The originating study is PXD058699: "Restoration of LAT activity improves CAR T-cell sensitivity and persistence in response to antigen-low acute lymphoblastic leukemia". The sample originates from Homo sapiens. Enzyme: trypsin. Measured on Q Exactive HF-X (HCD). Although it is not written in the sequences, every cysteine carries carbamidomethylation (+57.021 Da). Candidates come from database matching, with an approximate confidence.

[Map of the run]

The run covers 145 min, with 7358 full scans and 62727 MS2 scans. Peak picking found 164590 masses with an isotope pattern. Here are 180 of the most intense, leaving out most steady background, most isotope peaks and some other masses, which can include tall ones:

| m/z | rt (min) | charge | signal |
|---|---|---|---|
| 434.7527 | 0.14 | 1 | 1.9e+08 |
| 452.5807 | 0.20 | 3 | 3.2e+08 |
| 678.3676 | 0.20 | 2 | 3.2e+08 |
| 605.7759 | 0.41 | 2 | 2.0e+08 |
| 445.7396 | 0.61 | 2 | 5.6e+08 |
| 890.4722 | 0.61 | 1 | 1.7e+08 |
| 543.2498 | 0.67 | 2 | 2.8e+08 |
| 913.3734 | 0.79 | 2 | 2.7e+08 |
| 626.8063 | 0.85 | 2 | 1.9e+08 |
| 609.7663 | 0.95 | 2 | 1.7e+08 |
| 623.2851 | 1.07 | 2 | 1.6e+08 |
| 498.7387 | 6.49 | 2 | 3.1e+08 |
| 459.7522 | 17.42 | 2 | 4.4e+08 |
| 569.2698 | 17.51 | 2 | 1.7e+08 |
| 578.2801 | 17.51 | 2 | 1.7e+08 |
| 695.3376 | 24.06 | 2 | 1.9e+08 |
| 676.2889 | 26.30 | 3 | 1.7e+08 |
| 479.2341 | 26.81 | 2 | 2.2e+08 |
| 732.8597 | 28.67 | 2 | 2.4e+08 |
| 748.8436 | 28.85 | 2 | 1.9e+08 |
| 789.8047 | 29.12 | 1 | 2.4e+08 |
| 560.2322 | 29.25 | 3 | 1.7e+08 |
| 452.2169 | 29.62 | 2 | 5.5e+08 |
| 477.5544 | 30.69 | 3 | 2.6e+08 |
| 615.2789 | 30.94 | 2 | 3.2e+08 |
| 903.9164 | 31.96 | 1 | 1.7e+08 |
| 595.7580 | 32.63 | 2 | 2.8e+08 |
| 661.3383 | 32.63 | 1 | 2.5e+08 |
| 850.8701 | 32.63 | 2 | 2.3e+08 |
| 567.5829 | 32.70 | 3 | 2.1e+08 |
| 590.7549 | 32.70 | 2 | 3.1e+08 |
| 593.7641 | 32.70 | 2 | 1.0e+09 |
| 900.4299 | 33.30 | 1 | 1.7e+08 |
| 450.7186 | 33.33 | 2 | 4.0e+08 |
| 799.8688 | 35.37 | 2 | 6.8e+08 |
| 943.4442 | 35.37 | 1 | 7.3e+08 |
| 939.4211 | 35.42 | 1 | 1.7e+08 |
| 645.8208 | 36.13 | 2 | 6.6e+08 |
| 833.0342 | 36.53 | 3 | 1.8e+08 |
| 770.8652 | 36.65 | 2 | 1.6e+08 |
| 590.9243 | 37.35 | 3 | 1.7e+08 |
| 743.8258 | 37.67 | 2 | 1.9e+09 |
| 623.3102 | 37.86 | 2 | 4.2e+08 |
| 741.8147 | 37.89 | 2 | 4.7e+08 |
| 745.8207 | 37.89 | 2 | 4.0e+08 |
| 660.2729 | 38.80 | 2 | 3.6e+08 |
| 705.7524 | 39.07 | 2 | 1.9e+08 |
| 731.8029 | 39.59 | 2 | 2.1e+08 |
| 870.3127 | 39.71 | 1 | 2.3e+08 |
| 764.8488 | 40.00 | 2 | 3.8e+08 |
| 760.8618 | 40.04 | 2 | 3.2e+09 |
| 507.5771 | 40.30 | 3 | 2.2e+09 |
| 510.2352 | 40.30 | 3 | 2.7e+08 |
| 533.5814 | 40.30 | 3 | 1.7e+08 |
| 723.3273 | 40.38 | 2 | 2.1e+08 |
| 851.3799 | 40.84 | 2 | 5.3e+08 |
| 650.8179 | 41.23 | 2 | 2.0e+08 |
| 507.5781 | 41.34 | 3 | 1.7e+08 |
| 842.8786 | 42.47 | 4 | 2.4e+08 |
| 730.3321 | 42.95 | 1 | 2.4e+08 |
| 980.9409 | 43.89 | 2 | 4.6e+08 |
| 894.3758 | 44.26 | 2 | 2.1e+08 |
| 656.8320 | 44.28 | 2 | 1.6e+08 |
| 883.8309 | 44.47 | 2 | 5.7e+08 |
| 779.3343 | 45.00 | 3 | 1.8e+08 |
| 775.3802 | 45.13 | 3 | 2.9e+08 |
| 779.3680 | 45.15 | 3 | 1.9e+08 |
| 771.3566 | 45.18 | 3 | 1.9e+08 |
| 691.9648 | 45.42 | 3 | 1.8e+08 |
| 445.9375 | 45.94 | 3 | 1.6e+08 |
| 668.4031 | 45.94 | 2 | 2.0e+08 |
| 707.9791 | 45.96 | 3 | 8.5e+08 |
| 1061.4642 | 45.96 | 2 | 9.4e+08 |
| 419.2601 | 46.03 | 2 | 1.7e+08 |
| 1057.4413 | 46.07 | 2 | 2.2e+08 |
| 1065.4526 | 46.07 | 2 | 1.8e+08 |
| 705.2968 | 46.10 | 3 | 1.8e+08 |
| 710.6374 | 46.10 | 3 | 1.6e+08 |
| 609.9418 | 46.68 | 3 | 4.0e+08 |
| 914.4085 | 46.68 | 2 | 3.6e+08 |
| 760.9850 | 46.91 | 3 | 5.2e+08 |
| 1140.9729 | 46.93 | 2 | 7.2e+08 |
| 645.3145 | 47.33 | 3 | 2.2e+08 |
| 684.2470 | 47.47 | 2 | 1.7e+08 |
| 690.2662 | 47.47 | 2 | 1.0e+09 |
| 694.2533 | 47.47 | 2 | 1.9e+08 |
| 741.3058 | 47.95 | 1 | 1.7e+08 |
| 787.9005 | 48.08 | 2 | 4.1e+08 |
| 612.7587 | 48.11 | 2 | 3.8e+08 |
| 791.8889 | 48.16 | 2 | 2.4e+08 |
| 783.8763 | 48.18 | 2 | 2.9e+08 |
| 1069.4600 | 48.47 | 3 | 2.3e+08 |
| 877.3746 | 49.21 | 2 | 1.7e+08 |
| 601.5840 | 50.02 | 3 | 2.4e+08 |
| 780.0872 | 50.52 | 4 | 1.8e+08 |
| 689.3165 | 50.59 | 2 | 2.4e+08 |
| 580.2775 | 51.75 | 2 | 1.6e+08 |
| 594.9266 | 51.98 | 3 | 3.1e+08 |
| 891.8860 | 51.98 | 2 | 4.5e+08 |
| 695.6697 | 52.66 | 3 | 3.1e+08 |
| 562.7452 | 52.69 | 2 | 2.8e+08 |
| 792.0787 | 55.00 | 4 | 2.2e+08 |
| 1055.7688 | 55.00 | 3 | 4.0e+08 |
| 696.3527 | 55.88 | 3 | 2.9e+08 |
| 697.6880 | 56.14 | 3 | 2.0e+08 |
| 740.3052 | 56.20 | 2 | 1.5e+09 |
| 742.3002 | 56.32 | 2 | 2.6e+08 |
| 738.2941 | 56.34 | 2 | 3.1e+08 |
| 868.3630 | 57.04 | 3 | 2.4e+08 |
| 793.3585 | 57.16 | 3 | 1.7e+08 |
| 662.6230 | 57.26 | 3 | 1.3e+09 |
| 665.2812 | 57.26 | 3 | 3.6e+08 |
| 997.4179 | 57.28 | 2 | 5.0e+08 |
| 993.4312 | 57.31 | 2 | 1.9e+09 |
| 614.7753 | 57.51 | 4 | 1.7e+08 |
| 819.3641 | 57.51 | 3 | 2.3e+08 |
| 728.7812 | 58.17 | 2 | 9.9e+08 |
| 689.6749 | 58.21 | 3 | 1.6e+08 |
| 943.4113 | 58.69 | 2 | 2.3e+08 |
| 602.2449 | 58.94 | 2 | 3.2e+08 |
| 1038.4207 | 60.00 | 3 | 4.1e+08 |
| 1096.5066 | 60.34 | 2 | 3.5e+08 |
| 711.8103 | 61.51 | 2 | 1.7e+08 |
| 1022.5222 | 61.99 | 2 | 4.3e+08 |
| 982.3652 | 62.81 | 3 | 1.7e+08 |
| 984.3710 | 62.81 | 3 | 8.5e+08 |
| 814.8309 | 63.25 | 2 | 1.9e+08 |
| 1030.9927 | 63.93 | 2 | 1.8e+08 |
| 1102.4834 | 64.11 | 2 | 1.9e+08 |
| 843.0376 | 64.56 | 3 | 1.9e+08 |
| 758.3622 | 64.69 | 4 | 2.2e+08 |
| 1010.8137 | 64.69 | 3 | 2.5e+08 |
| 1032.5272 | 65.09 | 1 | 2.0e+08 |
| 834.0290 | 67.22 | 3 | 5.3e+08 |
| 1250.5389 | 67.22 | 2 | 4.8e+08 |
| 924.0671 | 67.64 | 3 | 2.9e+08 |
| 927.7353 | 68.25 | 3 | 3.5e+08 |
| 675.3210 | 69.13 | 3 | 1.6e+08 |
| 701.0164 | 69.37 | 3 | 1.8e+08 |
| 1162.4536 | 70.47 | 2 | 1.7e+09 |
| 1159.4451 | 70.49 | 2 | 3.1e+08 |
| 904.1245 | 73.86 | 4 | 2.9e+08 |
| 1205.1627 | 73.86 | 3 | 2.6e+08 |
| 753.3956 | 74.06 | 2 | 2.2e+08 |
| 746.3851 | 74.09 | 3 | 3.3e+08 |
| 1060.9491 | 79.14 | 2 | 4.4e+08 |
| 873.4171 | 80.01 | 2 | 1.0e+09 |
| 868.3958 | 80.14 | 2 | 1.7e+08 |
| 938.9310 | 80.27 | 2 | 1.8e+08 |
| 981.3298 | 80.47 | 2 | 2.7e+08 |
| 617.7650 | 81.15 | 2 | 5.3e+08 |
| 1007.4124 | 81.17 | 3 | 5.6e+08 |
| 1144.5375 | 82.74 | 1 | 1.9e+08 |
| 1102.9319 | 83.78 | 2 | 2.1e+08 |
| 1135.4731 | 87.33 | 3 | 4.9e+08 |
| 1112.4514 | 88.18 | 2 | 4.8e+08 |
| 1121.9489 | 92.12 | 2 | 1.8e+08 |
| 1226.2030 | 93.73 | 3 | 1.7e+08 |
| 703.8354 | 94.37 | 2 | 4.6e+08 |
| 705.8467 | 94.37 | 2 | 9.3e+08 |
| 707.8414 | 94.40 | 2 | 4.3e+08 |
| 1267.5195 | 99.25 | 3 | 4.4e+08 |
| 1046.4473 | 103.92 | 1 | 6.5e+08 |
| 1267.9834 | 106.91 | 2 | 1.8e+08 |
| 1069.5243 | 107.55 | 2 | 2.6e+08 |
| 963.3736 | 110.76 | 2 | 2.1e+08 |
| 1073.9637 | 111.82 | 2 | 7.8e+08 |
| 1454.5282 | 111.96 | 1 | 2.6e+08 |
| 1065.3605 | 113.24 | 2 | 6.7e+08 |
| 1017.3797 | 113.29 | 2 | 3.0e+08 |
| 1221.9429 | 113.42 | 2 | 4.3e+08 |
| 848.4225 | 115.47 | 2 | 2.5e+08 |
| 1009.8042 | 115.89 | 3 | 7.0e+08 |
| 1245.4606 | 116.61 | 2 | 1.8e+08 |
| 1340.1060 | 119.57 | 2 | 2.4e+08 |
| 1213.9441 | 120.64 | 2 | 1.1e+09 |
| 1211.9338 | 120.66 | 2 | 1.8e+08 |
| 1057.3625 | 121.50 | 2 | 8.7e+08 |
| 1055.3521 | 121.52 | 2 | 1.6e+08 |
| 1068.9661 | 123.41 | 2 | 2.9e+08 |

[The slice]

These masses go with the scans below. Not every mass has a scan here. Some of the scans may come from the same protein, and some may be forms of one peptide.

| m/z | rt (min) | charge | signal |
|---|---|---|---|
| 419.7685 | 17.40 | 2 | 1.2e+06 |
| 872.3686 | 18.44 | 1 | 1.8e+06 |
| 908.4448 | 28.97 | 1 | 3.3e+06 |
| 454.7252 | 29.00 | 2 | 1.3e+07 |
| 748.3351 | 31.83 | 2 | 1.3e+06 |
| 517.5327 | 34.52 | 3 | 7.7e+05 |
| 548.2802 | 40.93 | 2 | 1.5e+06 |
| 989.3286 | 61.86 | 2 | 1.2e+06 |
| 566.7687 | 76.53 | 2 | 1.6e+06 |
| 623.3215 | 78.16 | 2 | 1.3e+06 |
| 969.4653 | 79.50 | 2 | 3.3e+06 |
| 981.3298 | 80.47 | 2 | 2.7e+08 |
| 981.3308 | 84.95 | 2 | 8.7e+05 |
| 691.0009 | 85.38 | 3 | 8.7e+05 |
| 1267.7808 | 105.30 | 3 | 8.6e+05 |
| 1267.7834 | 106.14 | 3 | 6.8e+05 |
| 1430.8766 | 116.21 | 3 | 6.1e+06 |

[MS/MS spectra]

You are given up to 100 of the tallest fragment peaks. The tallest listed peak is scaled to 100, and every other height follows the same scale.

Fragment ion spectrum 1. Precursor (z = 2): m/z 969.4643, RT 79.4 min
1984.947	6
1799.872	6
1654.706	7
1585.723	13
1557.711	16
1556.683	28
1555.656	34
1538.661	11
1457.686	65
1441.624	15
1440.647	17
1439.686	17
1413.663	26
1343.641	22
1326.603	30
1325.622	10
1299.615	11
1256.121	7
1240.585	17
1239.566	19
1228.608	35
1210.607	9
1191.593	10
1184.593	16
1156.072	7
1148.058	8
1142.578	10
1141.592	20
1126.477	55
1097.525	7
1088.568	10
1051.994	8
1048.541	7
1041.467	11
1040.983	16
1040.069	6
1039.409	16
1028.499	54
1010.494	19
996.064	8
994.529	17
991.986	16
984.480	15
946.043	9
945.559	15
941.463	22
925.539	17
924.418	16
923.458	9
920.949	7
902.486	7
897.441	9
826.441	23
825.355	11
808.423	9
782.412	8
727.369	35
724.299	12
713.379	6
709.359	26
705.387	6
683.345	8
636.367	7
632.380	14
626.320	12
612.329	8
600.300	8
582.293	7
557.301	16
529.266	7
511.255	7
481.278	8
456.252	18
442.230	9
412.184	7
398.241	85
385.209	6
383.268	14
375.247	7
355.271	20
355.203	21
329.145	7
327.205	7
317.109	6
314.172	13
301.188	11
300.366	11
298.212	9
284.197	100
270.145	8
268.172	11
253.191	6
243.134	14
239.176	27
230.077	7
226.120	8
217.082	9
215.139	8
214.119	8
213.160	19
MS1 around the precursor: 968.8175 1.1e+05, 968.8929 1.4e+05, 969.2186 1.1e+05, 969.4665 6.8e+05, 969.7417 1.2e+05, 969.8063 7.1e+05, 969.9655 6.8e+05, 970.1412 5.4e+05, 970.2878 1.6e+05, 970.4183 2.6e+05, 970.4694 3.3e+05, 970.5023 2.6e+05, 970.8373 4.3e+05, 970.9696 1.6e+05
Fragment annotation:
- 268.172: y2 +SR[Label:13C(6)]
- 355.203: y3 +S
- 456.252: y4 +T
- 557.301: y5 +T
- 724.299: y6 +S[Phospho]
- 825.355: y7 +T
- 924.418: y8 +V
- 1126.477: y10 +SD
- 1239.566: y11 +L
- 1326.603: y12 +S
- 1441.624: y13 +D
- 1555.656: y14 +N
- 1654.706: y15 +V
- 284.197: b3 +VAL
- 383.268: b4 +V
- 612.329: b6 +ND
- 626.320: y6-H3PO4
- 727.369: y7-H3PO4
- 826.441: y8-H3PO4
- 941.463: y9-H3PO4
- 1028.499: y10-H3PO4
- 1141.592: y11-H3PO4
- 1228.608: y12-H3PO4
- 1343.641: y13-H3PO4
- 1457.686: y14-H3PO4
- 1538.661: y14-NH3
- 355.271: a4
- 213.160: internal-LV
- 214.119: internal-VN
- 230.077: internal-ND
- 317.109: internal-NDS
- 327.205: internal-LVN
- 329.145: internal-VND
- 398.241: internal-ALVN
- 442.230: internal-LVND
Rank 1: VALVNDSLSDVTS[Phospho]TTSSR[Label:13C(6)]
Confidence: fairly confident
Source protein: Zinc finger CCCH-type antiviral protein 1 (ZC3HAV1, Q7Z2W4)

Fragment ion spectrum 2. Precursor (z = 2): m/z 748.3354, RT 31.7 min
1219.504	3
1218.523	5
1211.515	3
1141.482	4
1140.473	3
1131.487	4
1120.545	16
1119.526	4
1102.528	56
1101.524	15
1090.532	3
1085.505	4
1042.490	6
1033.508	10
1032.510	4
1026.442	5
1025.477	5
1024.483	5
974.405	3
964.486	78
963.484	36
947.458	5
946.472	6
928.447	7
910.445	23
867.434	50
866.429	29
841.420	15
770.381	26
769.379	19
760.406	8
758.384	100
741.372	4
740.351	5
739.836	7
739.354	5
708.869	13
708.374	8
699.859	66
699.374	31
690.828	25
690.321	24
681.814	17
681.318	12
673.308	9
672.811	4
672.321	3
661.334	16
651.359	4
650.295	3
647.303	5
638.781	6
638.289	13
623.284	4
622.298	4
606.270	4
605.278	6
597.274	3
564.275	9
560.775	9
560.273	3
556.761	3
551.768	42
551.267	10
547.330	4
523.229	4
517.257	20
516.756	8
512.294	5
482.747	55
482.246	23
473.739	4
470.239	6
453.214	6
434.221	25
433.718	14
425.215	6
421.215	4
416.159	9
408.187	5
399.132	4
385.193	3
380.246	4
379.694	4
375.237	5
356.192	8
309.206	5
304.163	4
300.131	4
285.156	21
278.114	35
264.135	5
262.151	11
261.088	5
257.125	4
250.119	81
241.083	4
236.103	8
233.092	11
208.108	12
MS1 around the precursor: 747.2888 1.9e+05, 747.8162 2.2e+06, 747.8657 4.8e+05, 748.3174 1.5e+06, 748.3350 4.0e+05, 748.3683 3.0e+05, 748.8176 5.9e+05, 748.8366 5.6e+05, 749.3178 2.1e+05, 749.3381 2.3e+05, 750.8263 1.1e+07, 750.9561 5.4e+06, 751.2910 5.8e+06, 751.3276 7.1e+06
Fragment annotation:
- 304.163: y2 +ER
- 564.275: y4 +PY
- 661.334: y5 +P
- 758.384: y6 +P
- 379.694: y6++
- 1026.442: y8 +ST[Phospho]
- 1140.473: y9 +N
- 1211.515: y10 +A
- 606.270: y10++
- 285.156: b3 +VAN
- 356.192: b4 +A
- 470.239: b5 +N
- 841.420: y7-H3PO4
- 421.215: y7-H3PO4++
- 928.447: y8-H3PO4
- 1042.490: y9-H3PO4
- 453.214: b5-NH3
- 1141.482: y9 iso1
Rank 1: VANANST[Phospho]PPPYER
Confidence: fairly confident
Source protein: RNA-binding protein 14 (RBM14, Q96PK6)

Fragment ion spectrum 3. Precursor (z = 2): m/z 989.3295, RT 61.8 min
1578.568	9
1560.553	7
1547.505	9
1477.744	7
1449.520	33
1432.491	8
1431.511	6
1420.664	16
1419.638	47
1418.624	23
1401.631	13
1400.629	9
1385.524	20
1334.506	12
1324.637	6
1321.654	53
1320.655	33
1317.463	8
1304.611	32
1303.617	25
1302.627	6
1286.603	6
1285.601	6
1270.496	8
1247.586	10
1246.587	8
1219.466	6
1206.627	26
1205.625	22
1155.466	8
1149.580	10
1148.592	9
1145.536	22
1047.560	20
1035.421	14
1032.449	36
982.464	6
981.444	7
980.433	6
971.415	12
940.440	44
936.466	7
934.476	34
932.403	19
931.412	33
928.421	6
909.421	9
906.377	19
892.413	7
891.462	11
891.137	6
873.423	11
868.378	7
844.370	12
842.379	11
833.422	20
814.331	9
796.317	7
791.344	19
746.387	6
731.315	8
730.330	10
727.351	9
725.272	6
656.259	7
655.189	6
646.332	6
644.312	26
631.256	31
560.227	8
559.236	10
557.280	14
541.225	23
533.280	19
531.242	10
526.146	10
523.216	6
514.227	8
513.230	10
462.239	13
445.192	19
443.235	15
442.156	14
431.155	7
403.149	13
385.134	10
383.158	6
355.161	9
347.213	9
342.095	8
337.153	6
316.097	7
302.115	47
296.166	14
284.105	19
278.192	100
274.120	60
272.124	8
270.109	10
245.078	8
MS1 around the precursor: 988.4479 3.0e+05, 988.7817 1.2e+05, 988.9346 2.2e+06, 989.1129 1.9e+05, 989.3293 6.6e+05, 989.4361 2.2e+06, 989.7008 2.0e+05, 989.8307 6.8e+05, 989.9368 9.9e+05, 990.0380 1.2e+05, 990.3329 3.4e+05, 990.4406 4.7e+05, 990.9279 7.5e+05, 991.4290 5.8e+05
Fragment annotation:
- 296.166: y2 +DR[Label:13C(6)]
- 443.235: y3 +F
- 557.280: y4 +N
- 644.312: y5 +S
- 791.344: y6 +M[Oxidation]
- 906.377: y7 +D
- 1035.421: y8 +E
- 1317.463: y10 +S[Phospho]D
- 1432.491: y11 +D
- 1547.505: y12 +D
- 302.115: b2 +DW
- 431.155: b3 +E
- 727.351: y6-CH4SO
- 842.379: y7-CH4SO
- 971.415: y8-CH4SO
- 1219.466: y10-H3PO4
- 1334.506: y11-H3PO4
- 1449.520: y12-H3PO4
- 725.272: y12-H3PO4++
- 1578.568: y13-H3PO4
- 284.105: b2-H2O
- 274.120: a2
Rank 1: DWEDDS[Phospho]DEDM[Oxidation]SNFDR[Label:13C(6)]
Confidence: confident
Source protein: Prostaglandin E synthase 3 (PTGES3, Q15185)

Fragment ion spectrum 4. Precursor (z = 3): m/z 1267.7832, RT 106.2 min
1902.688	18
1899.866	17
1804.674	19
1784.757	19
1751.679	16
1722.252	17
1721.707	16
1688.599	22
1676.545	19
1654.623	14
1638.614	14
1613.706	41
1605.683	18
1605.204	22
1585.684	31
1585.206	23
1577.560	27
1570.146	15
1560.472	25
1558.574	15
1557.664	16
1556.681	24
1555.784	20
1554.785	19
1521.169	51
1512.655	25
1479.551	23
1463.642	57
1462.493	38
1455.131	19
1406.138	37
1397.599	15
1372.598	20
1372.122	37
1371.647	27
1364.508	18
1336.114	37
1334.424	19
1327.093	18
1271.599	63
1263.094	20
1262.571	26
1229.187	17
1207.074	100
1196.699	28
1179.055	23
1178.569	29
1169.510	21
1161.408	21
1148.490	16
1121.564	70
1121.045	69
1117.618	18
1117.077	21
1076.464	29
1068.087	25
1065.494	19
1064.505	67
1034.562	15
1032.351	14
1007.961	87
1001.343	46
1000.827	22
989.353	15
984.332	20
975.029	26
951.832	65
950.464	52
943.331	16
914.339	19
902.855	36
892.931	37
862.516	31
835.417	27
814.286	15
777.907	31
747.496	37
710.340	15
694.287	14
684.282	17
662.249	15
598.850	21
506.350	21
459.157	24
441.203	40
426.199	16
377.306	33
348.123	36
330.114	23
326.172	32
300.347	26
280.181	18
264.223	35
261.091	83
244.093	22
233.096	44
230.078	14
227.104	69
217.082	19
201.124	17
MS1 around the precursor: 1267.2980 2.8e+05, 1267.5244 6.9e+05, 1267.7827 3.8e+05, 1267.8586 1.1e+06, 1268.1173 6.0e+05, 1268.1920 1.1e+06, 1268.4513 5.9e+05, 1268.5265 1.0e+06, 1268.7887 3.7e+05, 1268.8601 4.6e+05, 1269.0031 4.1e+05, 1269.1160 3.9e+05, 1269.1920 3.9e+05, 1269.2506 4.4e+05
Fragment annotation:
- 280.181: y2 +EK[Label:2H(4)]
- 1560.472: y13
- 1000.827: y17++
- 1001.343: b8
- 1688.599: b15
- 330.114: y5-H2O++
- 694.287: y6-H3PO4
- 989.353: y8-H3PO4
- 1334.424: y11-H3PO4
- 1462.493: y13-H3PO4
- 1676.545: y15-H3PO4
- 1902.688: y17-H3PO4
- 951.832: y17-H3PO4++
- 984.332: b8-NH3
Rank 1: FSEM[Oxidation]MNNMGGDEDVDLPEVDGADDDS[Phospho]QDS[Phospho]DDEK[Label:2H(4)]
Confidence: doubtful
Other contenders: FSEMMNNM[Oxidation]GGDEDVDLPEVDGADDDS[Phospho]QDS[Phospho]DDEK[Label:2H(4)], doubtful; FSEMM[Oxidation]NNMGGDEDVDLPEVDGADDDS[Phospho]QDS[Phospho]DDEK[Label:2H(4)], doubtful
Localization is not certain.
Source protein: Prostaglandin E synthase 3 (PTGES3, Q15185)

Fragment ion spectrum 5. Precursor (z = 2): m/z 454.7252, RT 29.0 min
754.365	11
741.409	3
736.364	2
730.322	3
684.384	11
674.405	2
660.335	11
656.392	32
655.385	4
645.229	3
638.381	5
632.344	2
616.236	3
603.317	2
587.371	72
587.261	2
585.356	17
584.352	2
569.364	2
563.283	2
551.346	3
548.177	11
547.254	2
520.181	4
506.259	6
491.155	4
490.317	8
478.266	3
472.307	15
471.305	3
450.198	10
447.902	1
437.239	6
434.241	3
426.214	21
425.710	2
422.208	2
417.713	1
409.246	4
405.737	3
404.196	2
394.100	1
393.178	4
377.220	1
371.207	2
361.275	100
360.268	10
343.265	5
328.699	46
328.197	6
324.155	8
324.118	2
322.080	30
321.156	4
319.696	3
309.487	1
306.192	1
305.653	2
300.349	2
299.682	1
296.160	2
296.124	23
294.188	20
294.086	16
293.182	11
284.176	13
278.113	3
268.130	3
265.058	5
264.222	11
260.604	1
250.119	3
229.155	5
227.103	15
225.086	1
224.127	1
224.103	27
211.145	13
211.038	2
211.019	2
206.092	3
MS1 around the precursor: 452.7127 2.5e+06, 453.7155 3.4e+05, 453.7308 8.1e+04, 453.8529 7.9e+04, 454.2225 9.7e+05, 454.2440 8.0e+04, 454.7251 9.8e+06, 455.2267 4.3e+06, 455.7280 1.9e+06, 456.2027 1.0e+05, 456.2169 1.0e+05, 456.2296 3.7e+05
Fragment annotation:
- 264.222: y2 +LK[Label:2H(4)]
- 361.275: y3 +P
- 490.317: y4 +E
- 587.371: y5 +P
- 294.188: y5++
- 754.365: y6 +S[Phospho]
- 426.214: y7++ +P
- 322.080: b3 +GPS[Phospho]
- 548.177: b5 +PE
- 645.229: b6 +P
- 343.265: y3-H2O
- 472.307: y4-H2O
- 569.364: y5-H2O
- 656.392: y6-H3PO4
- 736.364: y6-H2O
- 328.699: y6-H3PO4++
- 224.103: b3-H3PO4
- 321.156: b4-H3PO4
- 450.198: b5-H3PO4
- 547.254: b6-H3PO4
- 660.335: b7-H3PO4
- 294.086: a3
- 520.181: a5
- 405.737: p-H3PO4++
- 211.145: internal-PL
- 227.103: internal-PE
- 265.058: internal-PS[Phospho]
- 324.155: internal-PEP
- 394.100: internal-S[Phospho]PE
- 437.239: internal-PEPL
- 491.155: internal-PS[Phospho]PE
Rank 1: GPS[Phospho]PEPLK[Label:2H(4)]
Confidence: confident
Source protein: Centromere protein I (CENPI, Q92674)

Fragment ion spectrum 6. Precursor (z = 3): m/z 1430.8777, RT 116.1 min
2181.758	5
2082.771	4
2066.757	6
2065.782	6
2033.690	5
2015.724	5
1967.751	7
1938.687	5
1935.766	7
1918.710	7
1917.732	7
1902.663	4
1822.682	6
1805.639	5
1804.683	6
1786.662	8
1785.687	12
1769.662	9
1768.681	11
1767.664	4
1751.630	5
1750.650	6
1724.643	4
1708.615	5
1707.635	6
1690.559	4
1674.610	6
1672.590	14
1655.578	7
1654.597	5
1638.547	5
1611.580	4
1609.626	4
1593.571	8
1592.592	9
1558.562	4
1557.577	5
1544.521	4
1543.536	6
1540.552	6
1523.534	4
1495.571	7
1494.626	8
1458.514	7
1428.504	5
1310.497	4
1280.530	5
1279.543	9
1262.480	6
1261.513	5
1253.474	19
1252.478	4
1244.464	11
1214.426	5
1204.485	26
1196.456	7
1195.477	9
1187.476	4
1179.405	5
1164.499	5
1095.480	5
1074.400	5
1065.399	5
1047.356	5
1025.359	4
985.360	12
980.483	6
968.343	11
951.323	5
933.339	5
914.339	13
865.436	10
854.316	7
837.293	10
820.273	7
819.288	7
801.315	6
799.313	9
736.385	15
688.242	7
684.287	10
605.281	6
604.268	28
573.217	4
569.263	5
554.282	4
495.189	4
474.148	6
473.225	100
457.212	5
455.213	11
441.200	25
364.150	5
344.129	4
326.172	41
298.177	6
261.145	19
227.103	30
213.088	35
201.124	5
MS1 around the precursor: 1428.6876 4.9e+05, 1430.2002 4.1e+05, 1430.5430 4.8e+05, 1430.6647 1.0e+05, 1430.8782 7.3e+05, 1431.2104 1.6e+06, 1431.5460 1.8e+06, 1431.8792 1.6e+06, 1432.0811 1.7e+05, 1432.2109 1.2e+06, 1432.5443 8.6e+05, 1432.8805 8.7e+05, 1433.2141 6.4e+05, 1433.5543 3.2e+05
Fragment annotation:
- 261.145: y2 +LE
- 473.225: y4 +PD
- 604.268: y5 +M
- 736.385: y6 +K[Label:2H(4)]
- 865.436: y7 +E
- 1095.480: y9 +DD
- 1262.480: y10 +S[Phospho]
- 1592.592: y13 +SQD
- 1707.635: y14 +D
- 1822.682: y15 +D
- 1253.474: y22++
- 364.150: b3 +FSE
- 495.189: b4 +M
- 854.316: b7 +MNN
- 985.360: b8 +M
- 1214.426: b11 +GGD
- 1458.514: b13 +ED
- 1557.577: b14 +V
- 1672.590: b15 +D
- 1785.687: b16 +L
- 2015.724: b36++
- 455.213: y4-H2O
- 1164.499: y10-H3PO4
- 1244.464: y10-H2O
- 1279.543: y11-H3PO4
- 1494.626: y13-H3PO4
- 1609.626: y14-H3PO4
- 1724.643: y15-H3PO4
- 1805.639: y15-NH3
- 1967.751: y18-H3PO4
- 2082.771: y19-H3PO4
- 1204.485: y22-H3PO4++
- 837.293: b7-NH3
- 968.343: b8-NH3
- 1025.359: b9-NH3
- 1540.552: b14-NH3
- 1654.597: b15-H2O
- 1655.578: b15-NH3
- 1767.664: b16-H2O
- 1768.681: b16-NH3
- 213.088: internal-PD
- 227.103: internal-PE
- 326.172: internal-DLP
- 344.129: internal-MPD
- 441.200: internal-PEVD
- 457.212: internal-MPDL
Rank 1: FSEMMNNMGGDEDVDLPEVDGADDDSQDS[Phospho]DDEK[Label:2H(4)]MPDLE
Confidence: confident
Source protein: Prostaglandin E synthase 3 (PTGES3, Q15185)

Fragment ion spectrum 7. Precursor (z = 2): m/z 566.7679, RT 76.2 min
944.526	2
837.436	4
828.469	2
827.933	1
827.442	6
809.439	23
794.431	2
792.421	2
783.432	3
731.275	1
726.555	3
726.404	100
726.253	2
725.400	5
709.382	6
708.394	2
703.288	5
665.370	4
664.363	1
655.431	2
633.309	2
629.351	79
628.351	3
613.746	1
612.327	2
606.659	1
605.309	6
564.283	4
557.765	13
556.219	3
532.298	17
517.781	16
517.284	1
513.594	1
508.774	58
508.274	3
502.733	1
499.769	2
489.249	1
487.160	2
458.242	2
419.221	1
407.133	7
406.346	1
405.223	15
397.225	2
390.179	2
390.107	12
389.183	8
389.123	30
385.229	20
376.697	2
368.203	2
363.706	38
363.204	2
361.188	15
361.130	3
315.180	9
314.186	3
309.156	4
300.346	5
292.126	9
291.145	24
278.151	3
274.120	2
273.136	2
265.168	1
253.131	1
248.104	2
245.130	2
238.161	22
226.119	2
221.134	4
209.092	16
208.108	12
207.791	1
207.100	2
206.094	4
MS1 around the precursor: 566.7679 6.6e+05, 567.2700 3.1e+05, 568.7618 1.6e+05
Fragment annotation:
- 238.161: y2 +GR[Label:13C(6)]
- 385.229: y3 +F
- 532.298: y4 +F
- 629.351: y5 +P
- 315.180: y5++
- 726.404: y6 +P
- 363.706: y6++
- 226.119: b2 +QP
- 407.133: b3 +T[Phospho]
- 221.134: y2-NH3
- 368.203: y3-NH3
- 612.327: y5-NH3
- 709.382: y6-NH3
- 809.439: y7-H3PO4
- 405.223: y7-H3PO4++
- 208.108: b2-H2O
- 209.092: b2-NH3
- 309.156: b3-H3PO4
- 389.123: b3-H2O
- 390.107: b3-NH3
- 487.160: b4-NH3
- 731.275: b6-NH3
- 517.781: p-H3PO4++
- 557.765: p-H2O++
- 245.130: internal-PF
- 489.249: internal-PPFF
Rank 1: QPT[Phospho]PPFFGR[Label:13C(6)]
Confidence: confident
Source protein: RNA-binding protein 14 (RBM14, Q96PK6)

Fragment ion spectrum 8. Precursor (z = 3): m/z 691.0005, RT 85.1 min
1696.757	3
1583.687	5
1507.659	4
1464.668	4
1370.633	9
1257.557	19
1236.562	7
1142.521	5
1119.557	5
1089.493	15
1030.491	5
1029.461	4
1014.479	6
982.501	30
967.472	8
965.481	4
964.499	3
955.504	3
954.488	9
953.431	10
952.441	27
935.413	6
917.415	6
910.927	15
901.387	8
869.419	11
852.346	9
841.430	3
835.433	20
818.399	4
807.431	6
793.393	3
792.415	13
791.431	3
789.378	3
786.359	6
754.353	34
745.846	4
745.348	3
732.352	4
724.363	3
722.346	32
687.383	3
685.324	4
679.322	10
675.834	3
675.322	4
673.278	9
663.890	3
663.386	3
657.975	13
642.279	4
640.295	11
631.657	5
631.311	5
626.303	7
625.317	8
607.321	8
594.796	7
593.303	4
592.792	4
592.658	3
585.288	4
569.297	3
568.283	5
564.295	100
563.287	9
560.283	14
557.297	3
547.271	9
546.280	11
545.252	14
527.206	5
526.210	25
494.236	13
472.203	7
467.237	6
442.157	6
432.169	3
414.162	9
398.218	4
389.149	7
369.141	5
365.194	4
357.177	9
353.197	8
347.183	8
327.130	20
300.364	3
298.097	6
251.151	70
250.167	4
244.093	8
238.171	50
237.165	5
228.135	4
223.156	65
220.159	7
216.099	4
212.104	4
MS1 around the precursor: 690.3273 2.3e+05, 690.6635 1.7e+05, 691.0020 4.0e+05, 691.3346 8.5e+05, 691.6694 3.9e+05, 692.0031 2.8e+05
Fragment annotation:
- 238.171: y2 +SK[Label:2H(4)]
- 353.197: y3 +D
- 467.237: y4 +N
- 564.295: y5 +P
- 679.322: y6 +D
- 792.415: y7 +I
- 952.441: y8 +C
- 1089.493: y9 +H
- 545.252: y9++
- 1236.562: y10 +F
- 675.322: y11++ +L
- 1464.668: y12 +D
- 789.378: y13++ +I
- 910.927: y15++ +NE
- 967.472: y16++ +L
- 251.151: b2 +HL
- 365.194: b3 +N
- 494.236: b4 +E
- 607.321: b5 +I
- 722.346: b6 +D
- 835.433: b7 +L
- 982.501: b8 +F
- 1119.557: b9 +H
- 560.283: b9++
- 640.295: b10++ +C
- 754.353: b12++ +ID
- 917.415: b15++ +PND
- 220.159: y2-H2O
- 546.280: y5-H2O
- 547.271: y5-NH3
- 935.413: y8-NH3
- 347.183: b3-H2O
- 818.399: b7-NH3
- 964.499: b8-H2O
- 965.481: b8-NH3
- 745.348: b12-H2O++
- 745.846: b12-NH3++
- 223.156: a2
- 807.431: a7
- 685.324: p-NH3+++
- 212.104: internal-PN
- 216.099: internal-NE-CO
- 228.135: internal-LN
- 244.093: internal-NE
- 298.097: internal-HC
- 327.130: internal-DPN
- 357.177: internal-LNE
- 389.149: internal-CID
- 398.218: internal-LFH
- 414.162: internal-PNDS
- 442.157: internal-DPND
- 472.203: internal-NEID
- 526.210: internal-HCID
Rank 1: HLNEIDLFHCIDPNDSK[Label:2H(4)]
Confidence: confident
Source protein: Prostaglandin E synthase 3 (PTGES3, Q15185)

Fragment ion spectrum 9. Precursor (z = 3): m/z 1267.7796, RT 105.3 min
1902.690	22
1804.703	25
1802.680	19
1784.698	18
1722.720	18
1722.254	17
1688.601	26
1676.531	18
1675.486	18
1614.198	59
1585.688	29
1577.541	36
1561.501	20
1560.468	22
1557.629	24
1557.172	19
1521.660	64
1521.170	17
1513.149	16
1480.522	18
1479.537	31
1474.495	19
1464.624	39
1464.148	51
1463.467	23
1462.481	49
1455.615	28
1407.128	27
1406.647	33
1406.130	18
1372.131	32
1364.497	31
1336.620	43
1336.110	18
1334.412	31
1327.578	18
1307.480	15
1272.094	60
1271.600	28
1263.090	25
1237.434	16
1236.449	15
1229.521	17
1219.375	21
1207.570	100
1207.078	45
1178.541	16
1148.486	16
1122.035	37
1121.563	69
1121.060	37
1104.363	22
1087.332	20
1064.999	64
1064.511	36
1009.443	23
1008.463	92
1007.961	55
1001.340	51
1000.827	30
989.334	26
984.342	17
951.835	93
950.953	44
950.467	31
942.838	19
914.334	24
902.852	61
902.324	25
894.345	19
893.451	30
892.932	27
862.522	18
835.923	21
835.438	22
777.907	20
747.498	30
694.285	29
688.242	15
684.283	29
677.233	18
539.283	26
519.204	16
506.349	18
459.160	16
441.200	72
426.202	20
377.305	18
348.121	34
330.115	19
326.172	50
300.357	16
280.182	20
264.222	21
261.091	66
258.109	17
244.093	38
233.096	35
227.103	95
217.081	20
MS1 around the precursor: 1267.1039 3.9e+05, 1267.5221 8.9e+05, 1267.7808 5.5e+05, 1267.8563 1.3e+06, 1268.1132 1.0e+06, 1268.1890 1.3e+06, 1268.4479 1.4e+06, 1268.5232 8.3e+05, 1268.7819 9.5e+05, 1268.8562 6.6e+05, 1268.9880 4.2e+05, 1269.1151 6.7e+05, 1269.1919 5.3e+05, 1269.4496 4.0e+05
Fragment annotation:
- 280.182: y2 +EK[Label:2H(4)]
- 677.233: y5 +S[Phospho]DD
- 1087.332: y8 +S[Phospho]QD
- 1560.468: y13
- 1675.486: y14 +D
- 1000.827: y17++ +PEV
- 1001.340: b8
- 1474.495: b13
- 1688.601: b15 +VD
- 330.115: y5-H2O++
- 694.285: y6-H3PO4
- 902.324: y7-H2O
- 989.334: y8-H3PO4
- 1104.363: y9-H3PO4
- 1219.375: y10-H3PO4
- 1334.412: y11-H3PO4
- 1462.481: y13-H3PO4
- 1902.690: y17-H3PO4
- 951.835: y17-H3PO4++
- 984.342: b8-NH3
Rank 1: FSEM[Oxidation]MNNMGGDEDVDLPEVDGADDDS[Phospho]QDS[Phospho]DDEK[Label:2H(4)]
Confidence: doubtful
Other contenders: FSEMMNNM[Oxidation]GGDEDVDLPEVDGADDDS[Phospho]QDS[Phospho]DDEK[Label:2H(4)], doubtful; FSEMM[Oxidation]NNMGGDEDVDLPEVDGADDDS[Phospho]QDS[Phospho]DDEK[Label:2H(4)], doubtful
Localization is not certain.
Source protein: Prostaglandin E synthase 3 (PTGES3, Q15185)

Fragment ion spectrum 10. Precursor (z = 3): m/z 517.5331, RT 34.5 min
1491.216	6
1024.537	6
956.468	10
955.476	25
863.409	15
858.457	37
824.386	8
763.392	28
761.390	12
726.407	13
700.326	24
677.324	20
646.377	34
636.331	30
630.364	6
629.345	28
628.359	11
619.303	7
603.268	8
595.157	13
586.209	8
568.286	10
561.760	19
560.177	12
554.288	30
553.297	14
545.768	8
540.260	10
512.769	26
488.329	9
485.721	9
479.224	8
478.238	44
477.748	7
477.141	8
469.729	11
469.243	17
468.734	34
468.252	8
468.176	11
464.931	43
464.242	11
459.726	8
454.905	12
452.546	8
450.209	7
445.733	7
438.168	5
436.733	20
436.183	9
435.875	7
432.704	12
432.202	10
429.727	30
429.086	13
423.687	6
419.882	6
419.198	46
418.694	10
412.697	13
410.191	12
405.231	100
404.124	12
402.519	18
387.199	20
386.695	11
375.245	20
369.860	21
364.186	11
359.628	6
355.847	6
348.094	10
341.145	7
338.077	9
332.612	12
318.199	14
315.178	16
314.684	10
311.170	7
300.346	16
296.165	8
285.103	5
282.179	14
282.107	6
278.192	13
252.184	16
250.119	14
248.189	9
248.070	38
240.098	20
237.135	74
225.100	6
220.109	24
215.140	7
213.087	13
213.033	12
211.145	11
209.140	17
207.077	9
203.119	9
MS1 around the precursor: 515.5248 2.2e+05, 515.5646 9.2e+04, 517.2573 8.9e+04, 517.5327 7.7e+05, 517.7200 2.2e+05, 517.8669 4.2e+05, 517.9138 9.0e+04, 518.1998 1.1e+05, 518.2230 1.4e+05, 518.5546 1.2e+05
Fragment annotation:
- 318.199: y2 +HR[Label:13C(6)]
- 405.231: y3 +S
- 203.119: y3++
- 646.377: y5 +QI
- 761.390: y6 +D
- 858.457: y7 +P
- 429.727: y7++
- 561.760: y9++ +PS[Phospho]
- 248.070: b2 +SC
- 429.086: b3 +T[Phospho]
- 628.359: y5-H2O
- 629.345: y5-NH3
- 314.684: y5-H2O++
- 315.178: y5-NH3++
- 464.242: y8-H3PO4++
- 1024.537: y9-H3PO4
- 512.769: y9-H3PO4++
- 603.268: y10-H3PO4++
- 595.157: b5-H3PO4
- 341.145: internal-PDQ
- 477.141: internal-PS[Phospho]PD
Rank 1: SCT[Phospho]PS[Phospho]PDQISHR[Label:13C(6)]
Confidence: fairly confident
Other contenders: S[Phospho]CTPS[Phospho]PDQISHR[Label:13C(6)], doubtful
Localization is not certain.
Source protein: Zinc finger CCCH-type antiviral protein 1 (ZC3HAV1, Q7Z2W4)

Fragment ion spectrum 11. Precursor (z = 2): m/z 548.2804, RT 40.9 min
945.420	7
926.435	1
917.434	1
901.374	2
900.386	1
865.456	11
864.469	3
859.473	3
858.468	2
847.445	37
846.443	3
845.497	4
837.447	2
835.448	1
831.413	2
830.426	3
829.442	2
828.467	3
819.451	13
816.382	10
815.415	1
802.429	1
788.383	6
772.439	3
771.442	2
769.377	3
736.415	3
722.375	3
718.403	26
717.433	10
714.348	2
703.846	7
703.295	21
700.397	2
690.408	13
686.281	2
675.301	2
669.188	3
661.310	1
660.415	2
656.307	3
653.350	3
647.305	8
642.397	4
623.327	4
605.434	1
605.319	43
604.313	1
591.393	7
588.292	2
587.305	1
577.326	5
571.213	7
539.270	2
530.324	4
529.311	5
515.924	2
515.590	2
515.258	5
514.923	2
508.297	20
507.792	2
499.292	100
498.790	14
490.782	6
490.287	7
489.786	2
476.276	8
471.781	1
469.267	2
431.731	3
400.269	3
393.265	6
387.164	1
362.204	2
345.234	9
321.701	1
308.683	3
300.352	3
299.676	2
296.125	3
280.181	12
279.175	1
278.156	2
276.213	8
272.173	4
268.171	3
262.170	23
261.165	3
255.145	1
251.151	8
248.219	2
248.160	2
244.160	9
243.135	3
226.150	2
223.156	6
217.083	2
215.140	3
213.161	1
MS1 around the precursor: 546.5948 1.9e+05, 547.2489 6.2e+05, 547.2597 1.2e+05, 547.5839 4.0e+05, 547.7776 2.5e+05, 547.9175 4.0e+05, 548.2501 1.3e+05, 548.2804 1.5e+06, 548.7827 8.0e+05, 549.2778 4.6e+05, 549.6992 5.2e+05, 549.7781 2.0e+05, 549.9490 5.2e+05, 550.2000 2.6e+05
Fragment annotation:
- 280.181: y2 +EK[Label:2H(4)]
- 393.265: y3 +I
- 653.350: y5 +ME
- 276.213: b2 +R[Label:13C(6)]L
- 703.295: b5 +S[Phospho]ME
- 816.382: b6 +I
- 945.420: b7 +E
- 262.170: y2-H2O
- 722.375: y6-H3PO4
- 835.448: y7-H3PO4
- 345.234: b3-H3PO4
- 476.276: b4-H3PO4
- 605.319: b5-H3PO4
- 718.403: b6-H3PO4
- 847.445: b7-H3PO4
- 248.219: a2
- 675.301: a5
- 788.383: a6
- 917.434: a7
- 499.292: p-H3PO4++
- 539.270: p-H2O++
- 215.140: internal-EI-CO
- 243.135: internal-EI
Rank 1: R[Label:13C(6)]LS[Phospho]MEIEK[Label:2H(4)]
Confidence: confident
Source protein: Merlin (NF2, P35240)

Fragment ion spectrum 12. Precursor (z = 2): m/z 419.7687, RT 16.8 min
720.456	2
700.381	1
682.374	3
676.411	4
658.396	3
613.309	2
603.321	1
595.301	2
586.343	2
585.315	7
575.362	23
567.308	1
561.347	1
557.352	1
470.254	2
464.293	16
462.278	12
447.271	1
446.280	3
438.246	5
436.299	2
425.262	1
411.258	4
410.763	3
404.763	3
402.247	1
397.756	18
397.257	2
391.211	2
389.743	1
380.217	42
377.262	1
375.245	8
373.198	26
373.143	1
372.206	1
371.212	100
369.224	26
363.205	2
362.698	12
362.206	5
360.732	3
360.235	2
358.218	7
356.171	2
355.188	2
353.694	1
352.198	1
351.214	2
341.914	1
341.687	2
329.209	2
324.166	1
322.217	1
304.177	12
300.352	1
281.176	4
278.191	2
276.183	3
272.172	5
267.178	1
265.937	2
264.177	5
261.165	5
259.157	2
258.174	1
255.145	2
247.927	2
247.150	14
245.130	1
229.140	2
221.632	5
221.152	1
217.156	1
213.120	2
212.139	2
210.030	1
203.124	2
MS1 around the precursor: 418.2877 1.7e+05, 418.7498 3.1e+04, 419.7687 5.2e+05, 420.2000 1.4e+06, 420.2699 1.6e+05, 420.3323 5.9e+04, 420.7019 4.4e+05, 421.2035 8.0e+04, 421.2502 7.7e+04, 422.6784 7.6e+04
Fragment annotation:
- 278.191: y2 +PR[Label:13C(6)]
- 375.245: y3 +P
- 462.278: y4 +S
- 575.362: y5 +L
- 264.177: b2 +TR[Label:13C(6)]
- 377.262: b3 +L
- 464.293: b4 +S
- 561.347: b5 +P
- 281.176: b5++
- 658.396: b6 +P
- 261.165: y2-NH3
- 358.218: y3-NH3
- 557.352: y5-H2O
- 720.456: y6-NH3
- 360.732: y6-NH3++
- 247.150: b2-NH3
- 360.235: b3-NH3
- 446.280: b4-H2O
- 447.271: b4-NH3
- 272.172: b5-H2O++
- 436.299: a4
- 410.763: p-H2O++
- 411.258: p-NH3++
Rank 1: TR[Label:13C(6)]LSPPR[Label:13C(6)]
Confidence: confident
Source protein: RNA-binding protein 14 (RBM14, Q96PK6)

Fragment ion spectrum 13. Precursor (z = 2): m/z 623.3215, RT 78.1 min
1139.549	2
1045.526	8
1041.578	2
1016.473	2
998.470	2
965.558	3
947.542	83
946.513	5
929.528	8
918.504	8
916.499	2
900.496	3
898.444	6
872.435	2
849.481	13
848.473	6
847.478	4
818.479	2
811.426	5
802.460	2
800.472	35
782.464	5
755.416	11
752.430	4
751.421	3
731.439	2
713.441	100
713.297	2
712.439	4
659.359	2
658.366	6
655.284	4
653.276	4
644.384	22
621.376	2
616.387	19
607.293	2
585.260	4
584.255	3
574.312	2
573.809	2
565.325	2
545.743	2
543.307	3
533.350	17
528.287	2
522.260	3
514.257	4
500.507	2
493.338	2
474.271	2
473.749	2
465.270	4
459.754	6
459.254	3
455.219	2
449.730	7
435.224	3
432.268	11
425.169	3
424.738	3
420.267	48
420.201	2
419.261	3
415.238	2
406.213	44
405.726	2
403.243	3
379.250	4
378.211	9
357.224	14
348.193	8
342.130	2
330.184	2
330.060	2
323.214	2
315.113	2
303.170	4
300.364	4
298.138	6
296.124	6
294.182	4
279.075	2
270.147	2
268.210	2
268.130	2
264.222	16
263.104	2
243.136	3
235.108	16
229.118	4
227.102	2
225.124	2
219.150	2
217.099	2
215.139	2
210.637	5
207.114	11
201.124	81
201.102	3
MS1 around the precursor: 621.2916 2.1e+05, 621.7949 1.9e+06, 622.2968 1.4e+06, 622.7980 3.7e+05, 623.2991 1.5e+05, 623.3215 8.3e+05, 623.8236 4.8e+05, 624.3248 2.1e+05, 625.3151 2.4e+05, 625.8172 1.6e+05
Fragment annotation:
- 323.214: y3 +AAR[Label:13C(6)]
- 420.267: y4 +P
- 533.350: y5 +L
- 811.426: y7 +PT[Phospho]
- 406.213: y7++
- 898.444: y8 +S
- 449.730: y8++
- 1045.526: y9 +F
- 201.124: b2 +TV
- 348.193: b3 +F
- 435.224: b4 +S
- 713.297: b6 +PT[Phospho]
- 403.243: y4-NH3
- 616.387: y6-H3PO4
- 713.441: y7-H3PO4
- 357.224: y7-H3PO4++
- 800.472: y8-H3PO4
- 947.542: y9-H3PO4
- 474.271: y9-H3PO4++
- 330.184: b3-H2O
- 207.114: internal-FS-CO
- 217.099: internal-FS-H2O
- 235.108: internal-FS
- 279.075: internal-PT[Phospho]
Rank 1: TVFSPT[Phospho]LPAAR[Label:13C(6)]
Confidence: confident
Source protein: Zinc finger CCCH-type antiviral protein 1 (ZC3HAV1, Q7Z2W4)

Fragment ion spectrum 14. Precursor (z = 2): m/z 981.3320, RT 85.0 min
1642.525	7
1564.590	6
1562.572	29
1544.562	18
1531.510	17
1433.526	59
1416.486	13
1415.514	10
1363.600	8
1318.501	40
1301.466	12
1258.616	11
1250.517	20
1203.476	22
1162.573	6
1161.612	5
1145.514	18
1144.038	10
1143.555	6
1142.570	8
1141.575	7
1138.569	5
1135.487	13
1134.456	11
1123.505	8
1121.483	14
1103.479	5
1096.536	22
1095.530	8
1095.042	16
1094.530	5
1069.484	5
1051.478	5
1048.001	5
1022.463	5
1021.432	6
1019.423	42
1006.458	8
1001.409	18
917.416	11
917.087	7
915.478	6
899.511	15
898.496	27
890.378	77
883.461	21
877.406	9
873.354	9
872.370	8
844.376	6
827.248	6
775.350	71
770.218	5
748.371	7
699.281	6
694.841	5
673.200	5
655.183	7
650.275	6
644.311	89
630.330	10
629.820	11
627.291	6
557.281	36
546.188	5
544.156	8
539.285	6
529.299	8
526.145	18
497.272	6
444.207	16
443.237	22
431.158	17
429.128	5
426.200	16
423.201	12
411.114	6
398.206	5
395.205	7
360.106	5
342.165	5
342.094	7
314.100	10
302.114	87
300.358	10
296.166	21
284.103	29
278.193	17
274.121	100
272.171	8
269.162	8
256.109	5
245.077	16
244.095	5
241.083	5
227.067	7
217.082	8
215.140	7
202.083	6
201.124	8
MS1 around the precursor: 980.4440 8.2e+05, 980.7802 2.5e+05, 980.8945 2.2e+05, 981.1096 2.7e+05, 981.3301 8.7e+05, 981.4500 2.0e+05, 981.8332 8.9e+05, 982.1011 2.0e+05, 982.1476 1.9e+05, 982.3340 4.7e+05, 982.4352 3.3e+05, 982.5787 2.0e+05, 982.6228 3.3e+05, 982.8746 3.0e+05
Compared with scan 3, the neutral mass is about 16.00 Da lighter. Shared peaks include scan 3's b2, b3, y2, y3, y4 and y5. Shifted by that mass: that scan's y6 to 775.350, y7 to 890.378, y8 to 1019.423, y10 to 1301.466, y11 to 1416.486.
Fragment annotation:
- 296.166: y2 +DR[Label:13C(6)]
- 443.237: y3 +F
- 557.281: y4 +N
- 644.311: y5 +S
- 775.350: y6 +M
- 890.378: y7 +D
- 1019.423: y8 +E
- 1134.456: y9 +D
- 1301.466: y10 +S[Phospho]
- 1416.486: y11 +D
- 1531.510: y12 +D
- 302.114: b2 +DW
- 431.158: b3 +E
- 546.188: b4 +D
- 426.200: y3-NH3
- 627.291: y5-NH3
- 872.370: y7-H2O
- 873.354: y7-NH3
- 1001.409: y8-H2O
- 1203.476: y10-H3PO4
- 1318.501: y11-H3PO4
- 1433.526: y12-H3PO4
- 1562.572: y13-H3PO4
- 1642.525: y13-H2O
- 284.103: b2-H2O
- 274.121: a2
- 202.083: internal-SN
- 217.082: internal-ED-CO
- 227.067: internal-ED-H2O
- 245.077: internal-ED
- 342.094: internal-EDD-H2O
- 360.106: internal-EDD
Rank 1: DWEDDS[Phospho]DEDMSNFDR[Label:13C(6)]
Confidence: confident
Source protein: Prostaglandin E synthase 3 (PTGES3, Q15185)

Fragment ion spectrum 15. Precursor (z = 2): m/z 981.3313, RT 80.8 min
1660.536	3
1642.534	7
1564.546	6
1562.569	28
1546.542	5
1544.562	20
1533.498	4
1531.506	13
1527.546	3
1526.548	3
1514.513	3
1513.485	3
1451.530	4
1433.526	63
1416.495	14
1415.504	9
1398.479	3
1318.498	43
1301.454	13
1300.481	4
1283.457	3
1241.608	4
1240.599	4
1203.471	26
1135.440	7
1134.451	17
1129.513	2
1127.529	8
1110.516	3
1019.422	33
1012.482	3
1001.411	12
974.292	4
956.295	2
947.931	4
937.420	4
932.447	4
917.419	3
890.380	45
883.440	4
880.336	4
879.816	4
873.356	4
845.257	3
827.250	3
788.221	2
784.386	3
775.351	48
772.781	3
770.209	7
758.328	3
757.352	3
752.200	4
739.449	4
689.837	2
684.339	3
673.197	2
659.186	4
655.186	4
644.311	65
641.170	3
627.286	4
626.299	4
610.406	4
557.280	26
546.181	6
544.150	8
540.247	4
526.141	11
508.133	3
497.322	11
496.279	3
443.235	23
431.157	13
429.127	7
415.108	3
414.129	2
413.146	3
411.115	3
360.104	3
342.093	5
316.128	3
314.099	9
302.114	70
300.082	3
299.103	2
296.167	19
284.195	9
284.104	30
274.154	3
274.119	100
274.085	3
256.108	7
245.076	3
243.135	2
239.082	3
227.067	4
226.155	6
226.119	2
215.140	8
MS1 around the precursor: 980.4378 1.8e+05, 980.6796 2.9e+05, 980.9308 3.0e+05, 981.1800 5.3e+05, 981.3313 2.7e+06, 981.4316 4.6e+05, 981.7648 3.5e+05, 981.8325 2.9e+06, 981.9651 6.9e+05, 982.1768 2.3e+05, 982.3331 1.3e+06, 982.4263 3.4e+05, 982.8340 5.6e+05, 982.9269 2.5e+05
Same precursor as scan 14, but 4 min earlier. Recurring here: scan 14's y4, y5, y6, y7, y8, y9, y10 and y12.
Fragment annotation:
- 296.167: y2 +DR[Label:13C(6)]
- 443.235: y3 +F
- 557.280: y4 +N
- 644.311: y5 +S
- 775.351: y6 +M
- 890.380: y7 +D
- 1019.422: y8 +E
- 1134.451: y9 +D
- 1301.454: y10 +S[Phospho]
- 1531.506: y12 +DD
- 1660.536: y13 +E
- 302.114: b2 +DW
- 431.157: b3 +E
- 546.181: b4 +D
- 540.247: y4-NH3
- 626.299: y5-H2O
- 627.286: y5-NH3
- 758.328: y6-NH3
- 873.356: y7-NH3
- 1001.411: y8-H2O
- 1203.471: y10-H3PO4
- 1318.498: y11-H3PO4
- 1433.526: y12-H3PO4
- 1513.485: y12-H2O
- 1562.569: y13-H3PO4
- 1642.534: y13-H2O
- 284.104: b2-H2O
- 413.146: b3-H2O
- 845.257: b7-H3PO4
- 274.119: a2
- 227.067: internal-ED-H2O
- 245.076: internal-ED
- 316.128: internal-WE
- 342.093: internal-EDD-H2O
- 360.104: internal-EDD
Rank 1: DWEDDS[Phospho]DEDMSNFDR[Label:13C(6)]
Confidence: confident
Source protein: Prostaglandin E synthase 3 (PTGES3, Q15185)

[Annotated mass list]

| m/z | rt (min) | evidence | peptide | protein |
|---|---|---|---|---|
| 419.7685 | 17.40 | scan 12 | TR[Label:13C(6)]LSPPR[Label:13C(6)] | RBM14 |
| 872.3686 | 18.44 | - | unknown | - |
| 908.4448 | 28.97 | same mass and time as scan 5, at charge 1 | GPS[Phospho]PEPLK[Label:2H(4)] | CENPI |
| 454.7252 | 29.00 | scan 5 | GPS[Phospho]PEPLK[Label:2H(4)] | CENPI |
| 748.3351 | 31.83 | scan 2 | VANANST[Phospho]PPPYER | RBM14 |
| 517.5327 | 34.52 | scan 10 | SCT[Phospho]PS[Phospho]PDQISHR[Label:13C(6)] (site uncertain) | ZC3HAV1 |
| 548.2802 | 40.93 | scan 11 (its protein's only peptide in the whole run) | R[Label:13C(6)]LS[Phospho]MEIEK[Label:2H(4)] | NF2 (rests on one peptide) |
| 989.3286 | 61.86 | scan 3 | DWEDDS[Phospho]DEDM[Oxidation]SNFDR[Label:13C(6)] | PTGES3 |
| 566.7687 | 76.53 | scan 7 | QPT[Phospho]PPFFGR[Label:13C(6)] | RBM14 |
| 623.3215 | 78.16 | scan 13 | TVFSPT[Phospho]LPAAR[Label:13C(6)] | ZC3HAV1 |
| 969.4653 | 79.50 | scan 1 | VALVNDSLSDVTS[Phospho]TTSSR[Label:13C(6)] | ZC3HAV1 |
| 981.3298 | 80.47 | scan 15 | DWEDDS[Phospho]DEDMSNFDR[Label:13C(6)] | PTGES3 |
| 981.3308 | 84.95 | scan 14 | DWEDDS[Phospho]DEDMSNFDR[Label:13C(6)] | PTGES3 |
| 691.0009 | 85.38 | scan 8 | HLNEIDLFHCIDPNDSK[Label:2H(4)] | PTGES3 |
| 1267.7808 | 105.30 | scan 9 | FSEM[Oxidation]MNNMGGDEDVDLPEVDGADDDS[Phospho]QDS[Phospho]DDEK[Label:2H(4)] (site uncertain) | PTGES3 |
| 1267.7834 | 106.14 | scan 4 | FSEM[Oxidation]MNNMGGDEDVDLPEVDGADDDS[Phospho]QDS[Phospho]DDEK[Label:2H(4)] (site uncertain) | PTGES3 |
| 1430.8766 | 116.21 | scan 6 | FSEMMNNMGGDEDVDLPEVDGADDDSQDS[Phospho]DDEK[Label:2H(4)]MPDLE | PTGES3 |

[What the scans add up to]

- Scans 1, 10 and 13: 3 peptides of Zinc finger CCCH-type antiviral protein 1 (ZC3HAV1, Q7Z2W4). These scans cover residues 271-282, 375-385 and 486-503 of its 902 residues.
- Scans 2, 7 and 12: 3 peptides of RNA-binding protein 14 (RBM14, Q96PK6). These scans cover residues 204-212 and 566-585 of its 669 residues.
- Scans 3, 4, 6, 8, 9, 14 and 15: 4 peptides of Prostaglandin E synthase 3 (PTGES3, Q15185). These scans cover residues 49-65 and 108-160 of its 160 residues.